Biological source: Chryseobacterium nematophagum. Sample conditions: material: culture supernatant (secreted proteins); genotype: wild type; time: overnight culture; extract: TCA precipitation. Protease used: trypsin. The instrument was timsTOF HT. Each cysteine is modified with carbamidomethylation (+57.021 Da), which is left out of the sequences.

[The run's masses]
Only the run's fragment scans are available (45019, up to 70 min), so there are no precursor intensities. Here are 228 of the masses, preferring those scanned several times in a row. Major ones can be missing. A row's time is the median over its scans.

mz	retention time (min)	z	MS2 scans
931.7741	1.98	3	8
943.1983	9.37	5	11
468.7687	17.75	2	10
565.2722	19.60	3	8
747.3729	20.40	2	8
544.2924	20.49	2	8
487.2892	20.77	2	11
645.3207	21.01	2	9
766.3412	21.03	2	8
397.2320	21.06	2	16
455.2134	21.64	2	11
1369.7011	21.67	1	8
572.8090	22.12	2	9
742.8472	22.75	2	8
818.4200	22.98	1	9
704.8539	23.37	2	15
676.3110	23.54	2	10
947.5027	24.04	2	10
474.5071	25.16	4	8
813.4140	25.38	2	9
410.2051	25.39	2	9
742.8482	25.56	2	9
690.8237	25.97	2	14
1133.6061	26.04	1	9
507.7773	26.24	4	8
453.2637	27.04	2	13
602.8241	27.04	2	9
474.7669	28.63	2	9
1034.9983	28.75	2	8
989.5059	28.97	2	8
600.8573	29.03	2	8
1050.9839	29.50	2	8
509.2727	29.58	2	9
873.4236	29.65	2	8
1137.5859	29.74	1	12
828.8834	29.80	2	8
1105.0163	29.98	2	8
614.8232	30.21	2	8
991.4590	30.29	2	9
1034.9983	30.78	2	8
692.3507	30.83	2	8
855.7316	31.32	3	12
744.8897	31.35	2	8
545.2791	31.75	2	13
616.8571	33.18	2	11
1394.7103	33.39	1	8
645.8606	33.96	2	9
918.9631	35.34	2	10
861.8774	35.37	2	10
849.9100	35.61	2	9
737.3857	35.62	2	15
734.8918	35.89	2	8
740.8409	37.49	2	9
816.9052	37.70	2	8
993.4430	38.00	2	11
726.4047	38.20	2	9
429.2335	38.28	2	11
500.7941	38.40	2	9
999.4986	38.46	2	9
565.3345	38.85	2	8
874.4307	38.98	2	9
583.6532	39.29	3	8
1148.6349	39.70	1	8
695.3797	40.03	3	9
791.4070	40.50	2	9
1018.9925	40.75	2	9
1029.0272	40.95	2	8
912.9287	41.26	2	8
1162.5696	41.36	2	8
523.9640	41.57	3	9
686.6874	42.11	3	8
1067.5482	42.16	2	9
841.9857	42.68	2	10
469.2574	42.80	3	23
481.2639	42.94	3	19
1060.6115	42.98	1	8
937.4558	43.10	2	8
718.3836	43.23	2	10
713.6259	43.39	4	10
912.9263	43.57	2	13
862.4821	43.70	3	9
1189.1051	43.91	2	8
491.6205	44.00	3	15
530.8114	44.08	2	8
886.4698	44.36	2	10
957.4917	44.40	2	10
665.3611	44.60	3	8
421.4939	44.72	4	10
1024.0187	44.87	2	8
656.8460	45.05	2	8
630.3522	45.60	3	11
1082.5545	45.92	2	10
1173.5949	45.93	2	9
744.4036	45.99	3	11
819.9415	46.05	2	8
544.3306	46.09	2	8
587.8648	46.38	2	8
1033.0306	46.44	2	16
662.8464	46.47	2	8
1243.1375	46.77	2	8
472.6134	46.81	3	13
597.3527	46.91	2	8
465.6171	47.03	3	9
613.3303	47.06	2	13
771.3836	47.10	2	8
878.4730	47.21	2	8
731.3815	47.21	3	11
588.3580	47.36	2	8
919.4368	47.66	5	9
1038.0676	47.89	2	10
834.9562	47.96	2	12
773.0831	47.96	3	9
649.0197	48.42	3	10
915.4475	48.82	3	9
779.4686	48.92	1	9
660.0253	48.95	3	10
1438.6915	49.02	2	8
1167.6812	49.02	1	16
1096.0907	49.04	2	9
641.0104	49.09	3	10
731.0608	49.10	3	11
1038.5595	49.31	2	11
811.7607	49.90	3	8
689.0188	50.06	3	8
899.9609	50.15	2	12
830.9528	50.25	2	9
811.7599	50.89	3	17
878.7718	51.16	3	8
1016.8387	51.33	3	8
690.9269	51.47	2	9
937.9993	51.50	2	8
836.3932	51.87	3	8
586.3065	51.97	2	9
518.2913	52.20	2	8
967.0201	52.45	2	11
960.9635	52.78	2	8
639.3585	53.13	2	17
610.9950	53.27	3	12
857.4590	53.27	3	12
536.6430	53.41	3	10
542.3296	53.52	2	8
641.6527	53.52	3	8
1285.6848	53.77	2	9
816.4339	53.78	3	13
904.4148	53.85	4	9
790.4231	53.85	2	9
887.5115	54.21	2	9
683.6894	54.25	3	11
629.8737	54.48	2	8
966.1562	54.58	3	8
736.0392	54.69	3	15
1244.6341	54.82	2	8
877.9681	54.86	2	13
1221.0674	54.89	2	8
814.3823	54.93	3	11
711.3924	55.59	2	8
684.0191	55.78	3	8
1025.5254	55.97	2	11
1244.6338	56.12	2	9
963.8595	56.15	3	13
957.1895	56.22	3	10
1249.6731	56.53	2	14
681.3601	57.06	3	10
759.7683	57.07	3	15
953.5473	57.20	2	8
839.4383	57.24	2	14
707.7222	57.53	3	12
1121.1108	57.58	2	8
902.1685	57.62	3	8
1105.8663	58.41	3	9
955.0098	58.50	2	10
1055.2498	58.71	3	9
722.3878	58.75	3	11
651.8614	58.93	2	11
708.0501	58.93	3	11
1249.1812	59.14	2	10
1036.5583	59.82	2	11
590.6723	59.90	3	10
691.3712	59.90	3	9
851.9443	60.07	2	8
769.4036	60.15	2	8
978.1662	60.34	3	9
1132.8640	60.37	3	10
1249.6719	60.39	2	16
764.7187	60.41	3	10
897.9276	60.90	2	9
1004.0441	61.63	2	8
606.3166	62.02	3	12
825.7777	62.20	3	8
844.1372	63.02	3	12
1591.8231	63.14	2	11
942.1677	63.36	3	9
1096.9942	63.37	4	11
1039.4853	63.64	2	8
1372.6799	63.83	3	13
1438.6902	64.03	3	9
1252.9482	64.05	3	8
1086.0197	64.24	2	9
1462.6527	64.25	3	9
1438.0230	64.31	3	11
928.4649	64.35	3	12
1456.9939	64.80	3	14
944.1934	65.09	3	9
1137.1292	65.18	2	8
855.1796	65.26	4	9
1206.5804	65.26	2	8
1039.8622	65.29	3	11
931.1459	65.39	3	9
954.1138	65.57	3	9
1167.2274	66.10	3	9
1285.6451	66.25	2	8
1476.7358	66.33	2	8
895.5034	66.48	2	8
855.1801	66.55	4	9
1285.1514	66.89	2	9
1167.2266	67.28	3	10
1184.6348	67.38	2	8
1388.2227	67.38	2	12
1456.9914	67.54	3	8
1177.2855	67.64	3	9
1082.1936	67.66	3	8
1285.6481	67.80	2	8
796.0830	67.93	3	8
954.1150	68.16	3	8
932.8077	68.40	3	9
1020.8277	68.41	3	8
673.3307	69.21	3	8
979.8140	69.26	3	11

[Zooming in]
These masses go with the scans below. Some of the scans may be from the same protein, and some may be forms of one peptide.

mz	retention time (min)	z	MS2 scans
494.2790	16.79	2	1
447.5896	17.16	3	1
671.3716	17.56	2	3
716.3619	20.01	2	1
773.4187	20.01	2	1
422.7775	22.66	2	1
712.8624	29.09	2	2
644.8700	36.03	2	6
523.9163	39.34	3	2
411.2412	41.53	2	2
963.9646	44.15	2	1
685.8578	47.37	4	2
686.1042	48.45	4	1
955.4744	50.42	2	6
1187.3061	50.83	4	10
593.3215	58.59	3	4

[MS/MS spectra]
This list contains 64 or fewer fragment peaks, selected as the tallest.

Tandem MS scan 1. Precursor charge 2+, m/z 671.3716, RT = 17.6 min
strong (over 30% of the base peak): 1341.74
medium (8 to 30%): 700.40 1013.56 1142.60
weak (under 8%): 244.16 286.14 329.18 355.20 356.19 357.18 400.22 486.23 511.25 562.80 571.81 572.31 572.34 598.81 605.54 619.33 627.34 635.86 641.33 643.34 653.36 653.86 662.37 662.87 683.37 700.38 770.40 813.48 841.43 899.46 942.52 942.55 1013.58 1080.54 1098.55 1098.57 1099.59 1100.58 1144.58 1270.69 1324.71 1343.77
Possible peptides:
1. AKEAELQAKQ(deam)PK (98%)
From: Uncharacterized protein (D1632_11715, A0A3M7L8K2)
What each peak is: y2 (244.16), y5 (572.34), y6 (700.40), y7 (813.48), y8 (942.52), y9 (1013.56), y10 (1142.60), y10^2 (571.81), y11 (1270.69), y11^2 (635.86), b3 (329.18), b4 (400.22), b7 (770.40), b8 (841.43), b10 (1098.57), y3-H2O (355.20), y6-NH3 (683.37), y10-H2O^2 (562.80), y11-NH3^2 (627.34), b5-H2O (511.25), parent-H2O^2 (662.37), parent (1341.74)

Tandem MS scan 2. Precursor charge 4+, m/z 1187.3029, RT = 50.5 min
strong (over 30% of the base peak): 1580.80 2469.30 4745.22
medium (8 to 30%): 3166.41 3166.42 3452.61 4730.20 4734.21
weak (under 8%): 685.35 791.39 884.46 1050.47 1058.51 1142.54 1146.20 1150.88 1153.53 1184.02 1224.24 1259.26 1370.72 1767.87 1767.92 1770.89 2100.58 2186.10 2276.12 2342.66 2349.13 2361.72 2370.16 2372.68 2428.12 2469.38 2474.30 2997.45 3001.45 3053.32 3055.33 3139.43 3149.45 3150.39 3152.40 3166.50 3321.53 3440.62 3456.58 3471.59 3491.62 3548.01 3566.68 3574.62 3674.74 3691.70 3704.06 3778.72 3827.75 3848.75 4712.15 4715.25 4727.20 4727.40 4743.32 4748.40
Possible peptides: no confident match

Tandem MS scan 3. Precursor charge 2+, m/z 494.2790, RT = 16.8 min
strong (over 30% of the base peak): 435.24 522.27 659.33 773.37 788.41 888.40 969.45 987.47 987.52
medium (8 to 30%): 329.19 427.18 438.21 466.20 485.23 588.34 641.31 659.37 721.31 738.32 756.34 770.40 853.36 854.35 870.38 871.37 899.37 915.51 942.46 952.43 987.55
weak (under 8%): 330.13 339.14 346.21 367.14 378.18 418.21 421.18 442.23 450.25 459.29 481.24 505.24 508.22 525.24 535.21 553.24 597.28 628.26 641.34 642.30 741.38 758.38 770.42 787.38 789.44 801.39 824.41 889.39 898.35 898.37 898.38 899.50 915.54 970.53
Against scan 1, the neutral mass is about 354.19 Da lighter. The peaks in common include scan 1's b3 and b7. Moved by the same mass: scan 1's y6 to 346.21 (y3 here), y7 to 459.29 (y4 here), y8 to 588.34 (y5 here), y9 to 659.37 (y6 here), y10 to 788.41 (y7 here).
Possible peptides:
1. AKEAELQAK (99%)
From: Uncharacterized protein (D1632_11715, A0A3M7L8K2)
What each peak is: y3 (346.21), y4 (459.29), y5 (588.34), y6 (659.37), y7 (788.41), b3 (329.19), b7 (770.40), y8-NH3^2 (450.25), b8-NH3 (824.41), parent (987.55)
Probable second peptide in the scan: VDNHSPYR (2+), giving y3 (435.24), b4 (466.20), y4 (522.27), b5 (553.24), y5 (659.33), y6 (773.37), y7 (888.40)

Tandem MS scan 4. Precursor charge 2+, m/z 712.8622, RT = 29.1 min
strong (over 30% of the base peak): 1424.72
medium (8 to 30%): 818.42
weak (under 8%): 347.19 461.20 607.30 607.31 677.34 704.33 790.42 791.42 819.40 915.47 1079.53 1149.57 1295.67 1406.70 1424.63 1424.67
Possible peptides:
1. ERFNSALPYAEK (99%)
From: Uncharacterized protein (D1632_11715, A0A3M7L8K2)
What each peak is: y5 (607.31), y11 (1295.67), b7 (818.42), b8 (915.47), b10 (1149.57), a7 (790.42), parent (1424.72)

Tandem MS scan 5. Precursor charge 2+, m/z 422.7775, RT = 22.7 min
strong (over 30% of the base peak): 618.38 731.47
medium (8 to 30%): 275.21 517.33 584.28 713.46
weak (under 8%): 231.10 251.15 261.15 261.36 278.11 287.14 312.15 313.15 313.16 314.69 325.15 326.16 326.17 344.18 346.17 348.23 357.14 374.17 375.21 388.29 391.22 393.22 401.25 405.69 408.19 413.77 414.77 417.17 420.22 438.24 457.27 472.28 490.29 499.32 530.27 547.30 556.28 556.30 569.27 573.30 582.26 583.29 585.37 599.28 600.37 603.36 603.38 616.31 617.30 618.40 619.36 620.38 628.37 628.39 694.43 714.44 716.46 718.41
Possible peptides: unknown

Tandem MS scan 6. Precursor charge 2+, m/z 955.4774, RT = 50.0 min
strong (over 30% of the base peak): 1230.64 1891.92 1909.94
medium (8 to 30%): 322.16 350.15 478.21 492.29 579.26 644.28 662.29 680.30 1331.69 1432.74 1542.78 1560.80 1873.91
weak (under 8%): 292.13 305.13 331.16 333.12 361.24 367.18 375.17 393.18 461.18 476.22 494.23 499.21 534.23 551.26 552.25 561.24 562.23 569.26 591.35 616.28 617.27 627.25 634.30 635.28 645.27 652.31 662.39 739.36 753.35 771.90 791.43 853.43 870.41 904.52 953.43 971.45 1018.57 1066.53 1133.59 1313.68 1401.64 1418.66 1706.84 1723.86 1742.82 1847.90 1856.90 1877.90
Possible peptides:
1. WYQTTPDNLEAVMTLK (99%)
From: Uncharacterized protein (D1632_11715, A0A3M7L8K2)
What each peak is: y3 (361.24), y4 (492.29), y5 (591.35), y6 (662.39), y7 (791.43), y8 (904.52), y9 (1018.57), y10 (1133.59), y11 (1230.64), y12 (1331.69), y13 (1432.74), y14 (1560.80), y15 (1723.86), b2 (350.15), b3 (478.21), b4 (579.26), b5 (680.30), b12 (1418.66), y12-H2O (1313.68), y14-H2O (1542.78), y14-H2O^2 (771.90), y15-NH3 (1706.84), y15-H2O^2 (853.43), b3-NH3 (461.18), b4-H2O (561.24), b4-NH3 (562.23), b5-H2O (662.29), b12-NH3 (1401.64), a2 (322.16), a4 (551.26), a5 (652.31), parent (1909.94), int(YQ) (292.13), int(QTT) (331.16), int(YQT-H2O) (375.17), int(YQT) (393.18), int(YQTT) (494.23), int(PDNLE) (569.26)

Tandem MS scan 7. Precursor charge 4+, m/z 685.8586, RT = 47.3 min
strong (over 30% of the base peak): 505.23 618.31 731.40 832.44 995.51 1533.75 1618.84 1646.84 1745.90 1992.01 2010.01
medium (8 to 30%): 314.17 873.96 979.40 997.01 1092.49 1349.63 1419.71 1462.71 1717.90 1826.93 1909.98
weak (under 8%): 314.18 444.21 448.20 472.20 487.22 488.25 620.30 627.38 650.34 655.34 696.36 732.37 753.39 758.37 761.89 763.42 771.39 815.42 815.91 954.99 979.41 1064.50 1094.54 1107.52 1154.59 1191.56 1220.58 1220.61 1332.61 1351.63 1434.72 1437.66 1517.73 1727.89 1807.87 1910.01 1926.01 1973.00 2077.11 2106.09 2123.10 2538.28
Possible peptides:
1. AIELKPDMANAHQNLVYTIIGDDAK (90%)
From: Uncharacterized protein (D1632_11715, A0A3M7L8K2)
What each peak is: y4 (448.20), y5 (505.23), y6 (618.31), y7 (731.40), y8 (832.44), y9 (995.51), b3 (314.17), b11 (1154.59), b13 (1419.71), b14 (1533.75), b15 (1646.84), b16 (1745.90), b17^2 (954.99), b18 (2010.01), b19 (2123.10), y5-H2O (487.22), y8-NH3 (815.42), y23-H2O (2538.28), b14-H2O^2 (758.37), b16-H2O (1727.89), b18-H2O (1992.01), b19-NH3 (2106.09), a15 (1618.84), a16 (1717.90)

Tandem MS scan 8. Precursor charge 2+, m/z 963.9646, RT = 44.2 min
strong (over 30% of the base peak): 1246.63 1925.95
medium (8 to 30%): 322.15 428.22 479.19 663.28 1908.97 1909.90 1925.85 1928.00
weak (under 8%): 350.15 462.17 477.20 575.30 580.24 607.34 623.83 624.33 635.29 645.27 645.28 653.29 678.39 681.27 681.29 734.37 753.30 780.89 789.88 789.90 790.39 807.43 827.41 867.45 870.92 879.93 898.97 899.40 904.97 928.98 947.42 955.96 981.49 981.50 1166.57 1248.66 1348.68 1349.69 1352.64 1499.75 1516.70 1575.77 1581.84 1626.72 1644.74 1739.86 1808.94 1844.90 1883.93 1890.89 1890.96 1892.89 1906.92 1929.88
Possible peptides:
1. WYQ(deam)TTPDNLEAVM(ox)TLK (99%)
From: Uncharacterized protein (D1632_11715, A0A3M7L8K2)
What each peak is: y5 (607.34), y6 (678.39), y7 (807.43), y10^2 (575.30), y11 (1246.63), y11^2 (623.83), y15^2 (870.92), b2 (350.15), b3 (479.19), b4 (580.24), b5 (681.29), y7-NH3 (790.39), b3-NH3 (462.17), b5-H2O (663.28), a2 (322.15), a5 (653.29), int(NLEA) (428.22), y11^2 13C (624.33)

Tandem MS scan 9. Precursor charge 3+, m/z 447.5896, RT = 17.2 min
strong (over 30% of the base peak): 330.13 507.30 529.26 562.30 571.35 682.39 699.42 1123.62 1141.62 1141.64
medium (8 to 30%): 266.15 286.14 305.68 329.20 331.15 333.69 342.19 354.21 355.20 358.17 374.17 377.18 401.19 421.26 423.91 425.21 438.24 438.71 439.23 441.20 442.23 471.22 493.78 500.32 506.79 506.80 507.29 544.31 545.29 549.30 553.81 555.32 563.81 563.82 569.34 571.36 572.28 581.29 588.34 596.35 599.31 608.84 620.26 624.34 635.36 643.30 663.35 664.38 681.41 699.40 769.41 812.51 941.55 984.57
Against scan 1, this peptide measures about 0.98 Da lighter. Shifted by that mass: that scan's y5 to 571.36, y6 to 699.42, y7 to 812.51, y8 to 941.55, y10 to 1141.62.
Possible peptides:
1. AKEAELQAKQPK (99%)
From: Uncharacterized protein (D1632_11715, A0A3M7L8K2)
What each peak is: y4 (500.32), y5 (571.36), y6 (699.42), y7 (812.51), y8 (941.55), y9^2 (506.79), y10 (1141.62), y11^2 (635.36), y11^3 (423.91), b5 (529.26), b10^2 (549.30), y3-H2O (354.21), y3-NH3 (355.20), y6-NH3 (682.39), y10-H2O (1123.62), y10-H2O^2 (562.30), b6-H2O (624.34), int(EAE) (330.13)

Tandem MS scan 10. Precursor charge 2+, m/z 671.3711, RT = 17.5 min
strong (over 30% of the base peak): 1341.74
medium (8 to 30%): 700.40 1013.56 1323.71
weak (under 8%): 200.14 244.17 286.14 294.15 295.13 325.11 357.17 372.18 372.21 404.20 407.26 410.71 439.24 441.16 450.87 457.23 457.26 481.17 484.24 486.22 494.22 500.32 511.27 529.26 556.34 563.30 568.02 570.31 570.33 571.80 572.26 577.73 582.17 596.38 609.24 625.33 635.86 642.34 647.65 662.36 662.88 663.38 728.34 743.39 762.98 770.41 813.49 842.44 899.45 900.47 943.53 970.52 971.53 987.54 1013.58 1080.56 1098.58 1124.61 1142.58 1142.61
The same precursor as scan 1 and at about the same time. A modification may sit on another residue here, which would move the fragments between the two sites. Recurring here: scan 1's b10, y2, y6, y7, y9, y10, y10^2 and y11^2.
Possible peptides:
1. AKEAELQ(deam)AKQPK (75%)
From: Uncharacterized protein (D1632_11715, A0A3M7L8K2), if the peptide is right
What each peak is: y2 (244.17), y4 (500.32), y6 (700.40), y7 (813.49), y9 (1013.56), y10 (1142.61), y10^2 (571.80), y11^2 (635.86), b2 (200.14), b5 (529.26), b6 (642.34), b8 (842.44), b9 (970.52), b10 (1098.58), y10-H2O (1124.61), y10-NH3^2 (563.30), b10-H2O (1080.56), parent-H2O^2 (662.36), parent (1341.74), int(ELQ(deam)) (372.18)

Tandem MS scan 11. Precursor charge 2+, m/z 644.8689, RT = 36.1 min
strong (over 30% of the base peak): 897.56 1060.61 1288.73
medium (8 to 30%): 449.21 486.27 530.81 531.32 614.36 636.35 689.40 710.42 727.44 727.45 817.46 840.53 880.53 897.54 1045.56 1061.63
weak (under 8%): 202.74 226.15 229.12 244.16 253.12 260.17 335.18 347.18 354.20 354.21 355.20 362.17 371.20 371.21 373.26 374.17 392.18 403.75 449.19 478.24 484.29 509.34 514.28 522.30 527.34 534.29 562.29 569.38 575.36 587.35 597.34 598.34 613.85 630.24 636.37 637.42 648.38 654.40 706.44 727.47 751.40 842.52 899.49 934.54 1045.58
Possible peptides:
1. DIYGILKNQPK (99%)
From: Uncharacterized protein (D1632_11715, A0A3M7L8K2)
What each peak is: y2 (244.16), y4 (486.27), y5 (614.36), y6 (727.45), y7 (840.53), y8 (897.56), y9 (1060.61), y9^2 (530.81), y10^2 (587.35), b2 (229.12), b3 (392.18), b4 (449.21), b5 (562.29), b9 (1045.56), y3-NH3 (355.20), y5-NH3 (597.34), y6-NH3 (710.42), y8-NH3 (880.53), y9-NH3^2 (522.30), b3-H2O (374.17), b8-H2O (899.49), b9-H2O^2 (514.28), a5 (534.29), parent-NH3^2 (636.35), parent (1288.73), int(LKNQ) (484.29), y9^2 13C (531.32)

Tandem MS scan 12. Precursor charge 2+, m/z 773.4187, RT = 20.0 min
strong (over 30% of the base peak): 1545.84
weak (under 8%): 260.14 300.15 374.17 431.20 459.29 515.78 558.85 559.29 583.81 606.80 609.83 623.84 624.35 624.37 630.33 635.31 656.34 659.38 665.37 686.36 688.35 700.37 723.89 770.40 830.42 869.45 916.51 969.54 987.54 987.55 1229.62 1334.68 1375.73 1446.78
Possible peptides:
1. VAEMKAKEAELQAK (99%)
From: Uncharacterized protein (D1632_11715, A0A3M7L8K2)
What each peak is: y4 (459.29), y6 (659.38), y8 (916.51), y9 (987.55), y11^2 (623.84), y12 (1375.73), y12^2 (688.35), y13 (1446.78), y13^2 (723.89), b3 (300.15), b4 (431.20), b5 (559.29), b6 (630.33), b13^2 (700.37), y7-H2O (770.40), y9-H2O (969.54), b8-H2O (869.45), b12-NH3^2 (656.34), parent (1545.84)

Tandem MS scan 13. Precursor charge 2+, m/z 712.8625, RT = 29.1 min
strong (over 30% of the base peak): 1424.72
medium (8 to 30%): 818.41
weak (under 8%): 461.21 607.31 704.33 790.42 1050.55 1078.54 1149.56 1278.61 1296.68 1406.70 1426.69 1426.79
Same precursor as scan 4 and at about the same time. The peaks in common include that scan's b7, b10 and y5.
Possible peptides:
1. ERFNSALPYAEK (90%)
From: Uncharacterized protein (D1632_11715, A0A3M7L8K2)
What each peak is: y5 (607.31), b7 (818.41), b9 (1078.54), b10 (1149.56), b11 (1278.61), a7 (790.42), parent (1424.72)

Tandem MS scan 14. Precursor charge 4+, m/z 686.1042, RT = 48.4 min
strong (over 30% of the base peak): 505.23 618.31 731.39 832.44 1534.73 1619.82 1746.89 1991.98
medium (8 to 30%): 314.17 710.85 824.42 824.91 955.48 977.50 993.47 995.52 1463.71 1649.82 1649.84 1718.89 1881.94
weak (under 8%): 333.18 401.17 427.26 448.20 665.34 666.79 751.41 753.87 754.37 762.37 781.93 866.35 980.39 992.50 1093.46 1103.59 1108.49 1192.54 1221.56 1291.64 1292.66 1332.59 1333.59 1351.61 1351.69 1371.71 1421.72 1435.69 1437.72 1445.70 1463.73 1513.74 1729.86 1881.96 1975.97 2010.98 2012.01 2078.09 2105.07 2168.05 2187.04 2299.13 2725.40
Relative to scan 7, the neutral mass is about 0.98 Da heavier. Shared peaks include that scan's b3, y4, y5, y6, y7, y8 and y9. Moved by the same mass, divided by the ion's charge: that scan's b14 to 1534.73, b16 to 1746.89, b17^2 to 955.48, b18 to 2010.98.
Possible peptides:
1. AIELKPDMANAHQ(deam)NLVYTIIGDDAK (70%)
2. AIELKPDMAN(deam)AHQNLVYTIIGDDAK (20%)
From: Uncharacterized protein (D1632_11715, A0A3M7L8K2)
What each peak is (best match): y3 (333.18), y4 (448.20), y5 (505.23), y6 (618.31), y7 (731.39), y8 (832.44), y9 (995.52), y20 (2187.04), b3 (314.17), b4 (427.26), b12 (1291.64), b13^2 (710.85), b14 (1534.73), b15^2 (824.42), b16 (1746.89), b17^2 (955.48), b18 (2010.98), y9-H2O (977.50), b16-NH3 (1729.86), a16 (1718.89), int(IGDD) (401.17), b15^2 13C (824.91)

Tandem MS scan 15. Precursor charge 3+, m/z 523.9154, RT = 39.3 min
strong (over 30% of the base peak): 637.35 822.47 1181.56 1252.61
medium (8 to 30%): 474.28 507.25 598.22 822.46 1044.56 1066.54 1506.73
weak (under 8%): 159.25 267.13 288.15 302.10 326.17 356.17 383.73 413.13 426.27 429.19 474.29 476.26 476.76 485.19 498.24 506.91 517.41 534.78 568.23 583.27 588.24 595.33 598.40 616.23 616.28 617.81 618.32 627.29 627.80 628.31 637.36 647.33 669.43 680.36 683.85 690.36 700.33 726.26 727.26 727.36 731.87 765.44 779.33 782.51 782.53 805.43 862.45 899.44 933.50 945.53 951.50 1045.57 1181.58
Possible peptides: no confident match
Seems to contain ions of: TNASNEEGKYWLR (3+), giving y3 (474.28), y4 (637.35), y5 (765.44), y6 (822.46), y7 (951.50)

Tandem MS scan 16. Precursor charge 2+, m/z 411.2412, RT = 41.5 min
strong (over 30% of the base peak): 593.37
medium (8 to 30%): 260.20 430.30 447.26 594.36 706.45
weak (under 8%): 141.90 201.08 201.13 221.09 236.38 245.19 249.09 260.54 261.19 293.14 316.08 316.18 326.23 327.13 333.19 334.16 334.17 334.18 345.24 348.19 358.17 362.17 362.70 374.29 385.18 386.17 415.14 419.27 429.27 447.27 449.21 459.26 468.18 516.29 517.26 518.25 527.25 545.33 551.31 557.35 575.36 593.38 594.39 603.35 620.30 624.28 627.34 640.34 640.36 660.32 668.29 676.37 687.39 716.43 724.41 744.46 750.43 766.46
Compared with scan 11, this peptide measures about 467.26 Da lighter. Shared peaks include scan 11's b4. Shifted by that mass: scan 11's y6 to 260.20 (y2 here), y8 to 430.30 (y4 here), y9 to 593.37 (y5 here).
Possible peptides:
1. DIYGILK (99%)
From: Uncharacterized protein (D1632_11715, A0A3M7L8K2)
What each peak is: y2 (260.20), y4 (430.30), y5 (593.37), y6 (706.45), b4 (449.21), a2 (201.13), int(IYG) (334.18), int(IYGI) (447.26)

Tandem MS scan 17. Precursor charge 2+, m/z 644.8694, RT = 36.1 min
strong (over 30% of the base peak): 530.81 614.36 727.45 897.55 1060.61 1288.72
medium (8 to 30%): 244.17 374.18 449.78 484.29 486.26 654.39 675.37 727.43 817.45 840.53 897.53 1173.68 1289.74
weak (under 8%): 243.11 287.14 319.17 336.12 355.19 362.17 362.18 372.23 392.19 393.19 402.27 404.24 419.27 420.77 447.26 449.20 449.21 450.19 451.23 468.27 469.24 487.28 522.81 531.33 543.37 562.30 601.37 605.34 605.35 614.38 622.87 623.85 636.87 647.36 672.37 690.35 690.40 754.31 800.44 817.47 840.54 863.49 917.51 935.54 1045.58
The same precursor as scan 11 and at about the same time. Recurring here: scan 11's y2, y4, y5, y6, y7, y8, y9 and y9^2.
Possible peptides:
1. DIYGILKNQPK (99%)
From: Uncharacterized protein (D1632_11715, A0A3M7L8K2)
What each peak is: y2 (244.17), y3 (372.23), y4 (486.26), y5 (614.36), y6 (727.45), y7 (840.53), y7^2 (420.77), y8 (897.55), y9 (1060.61), y9^2 (530.81), y10 (1173.68), b4 (449.20), b6 (675.37), b8 (917.51), b9 (1045.58), y3-NH3 (355.19), y4-NH3 (469.24), b3-H2O (374.18), parent (1288.72), int(IYGI) (447.26), int(LKNQ) (484.29)

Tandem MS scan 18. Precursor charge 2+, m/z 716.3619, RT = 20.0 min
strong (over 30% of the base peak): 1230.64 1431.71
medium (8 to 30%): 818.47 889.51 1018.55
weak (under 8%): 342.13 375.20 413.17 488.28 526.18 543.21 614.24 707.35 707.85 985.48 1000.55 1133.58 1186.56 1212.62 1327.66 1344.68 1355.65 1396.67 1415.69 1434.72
Possible peptides:
1. SNPDEATTKIEAR (99%)
From: Uncharacterized protein (D1632_11715, A0A3M7L8K2)
What each peak is: y3 (375.20), y4 (488.28), y7 (818.47), y8 (889.51), y9 (1018.55), y10 (1133.58), y11 (1230.64), y12 (1344.68), b5 (543.21), b6 (614.24), b11 (1186.56), y9-H2O (1000.55), y11-H2O (1212.62), y12-NH3 (1327.66), b5-NH3 (526.18), parent-H2O^2 (707.35), parent-NH3^2 (707.85), parent (1431.71), int(PDE) (342.13), int(PDEA) (413.17)

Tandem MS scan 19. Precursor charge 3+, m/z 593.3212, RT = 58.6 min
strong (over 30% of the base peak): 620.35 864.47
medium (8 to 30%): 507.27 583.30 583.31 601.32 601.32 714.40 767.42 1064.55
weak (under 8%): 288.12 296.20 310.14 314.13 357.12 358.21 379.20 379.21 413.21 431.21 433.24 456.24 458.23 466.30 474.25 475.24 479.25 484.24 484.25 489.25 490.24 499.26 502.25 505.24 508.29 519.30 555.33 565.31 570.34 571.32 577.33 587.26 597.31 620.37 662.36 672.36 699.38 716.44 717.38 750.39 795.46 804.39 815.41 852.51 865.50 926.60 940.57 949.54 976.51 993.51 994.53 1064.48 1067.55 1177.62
Possible peptides: no confident match

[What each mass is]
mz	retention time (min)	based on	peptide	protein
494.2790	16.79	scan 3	AKEAELQAK	Uncharacterized protein (A0A3M7L8K2)
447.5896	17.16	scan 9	AKEAELQAKQPK	Uncharacterized protein (A0A3M7L8K2)
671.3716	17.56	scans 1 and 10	AKEAELQAKQ(deam)PK	Uncharacterized protein (A0A3M7L8K2)
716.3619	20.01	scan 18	SNPDEATTKIEAR	Uncharacterized protein (A0A3M7L8K2)
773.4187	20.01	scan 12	VAEMKAKEAELQAK	Uncharacterized protein (A0A3M7L8K2)
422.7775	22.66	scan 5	not assigned	-
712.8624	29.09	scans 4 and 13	ERFNSALPYAEK	Uncharacterized protein (A0A3M7L8K2)
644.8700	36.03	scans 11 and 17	DIYGILKNQPK	Uncharacterized protein (A0A3M7L8K2)
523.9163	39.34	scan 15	not assigned	-
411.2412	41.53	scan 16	DIYGILK	Uncharacterized protein (A0A3M7L8K2)
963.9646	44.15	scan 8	WYQ(deam)TTPDNLEAVM(ox)TLK	Uncharacterized protein (A0A3M7L8K2)
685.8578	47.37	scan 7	AIELKPDMANAHQNLVYTIIGDDAK	Uncharacterized protein (A0A3M7L8K2)
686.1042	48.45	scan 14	AIELKPDMANAHQ(deam)NLVYTIIGDDAK (site uncertain)	Uncharacterized protein (A0A3M7L8K2)
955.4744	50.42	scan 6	WYQTTPDNLEAVMTLK	Uncharacterized protein (A0A3M7L8K2)
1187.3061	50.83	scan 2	not assigned	-
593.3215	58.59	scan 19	not assigned	-

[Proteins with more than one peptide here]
- Scans 1, 3, 4, 6, 7, 8, 9, 11, 12, 13, 14, 16, 17 and 18: 9 peptides of Uncharacterized protein (D1632_11715, A0A3M7L8K2). These scans cover residues 239-263, 274-286 and 288-343 of its 343 residues. Scan 10 may belong here too.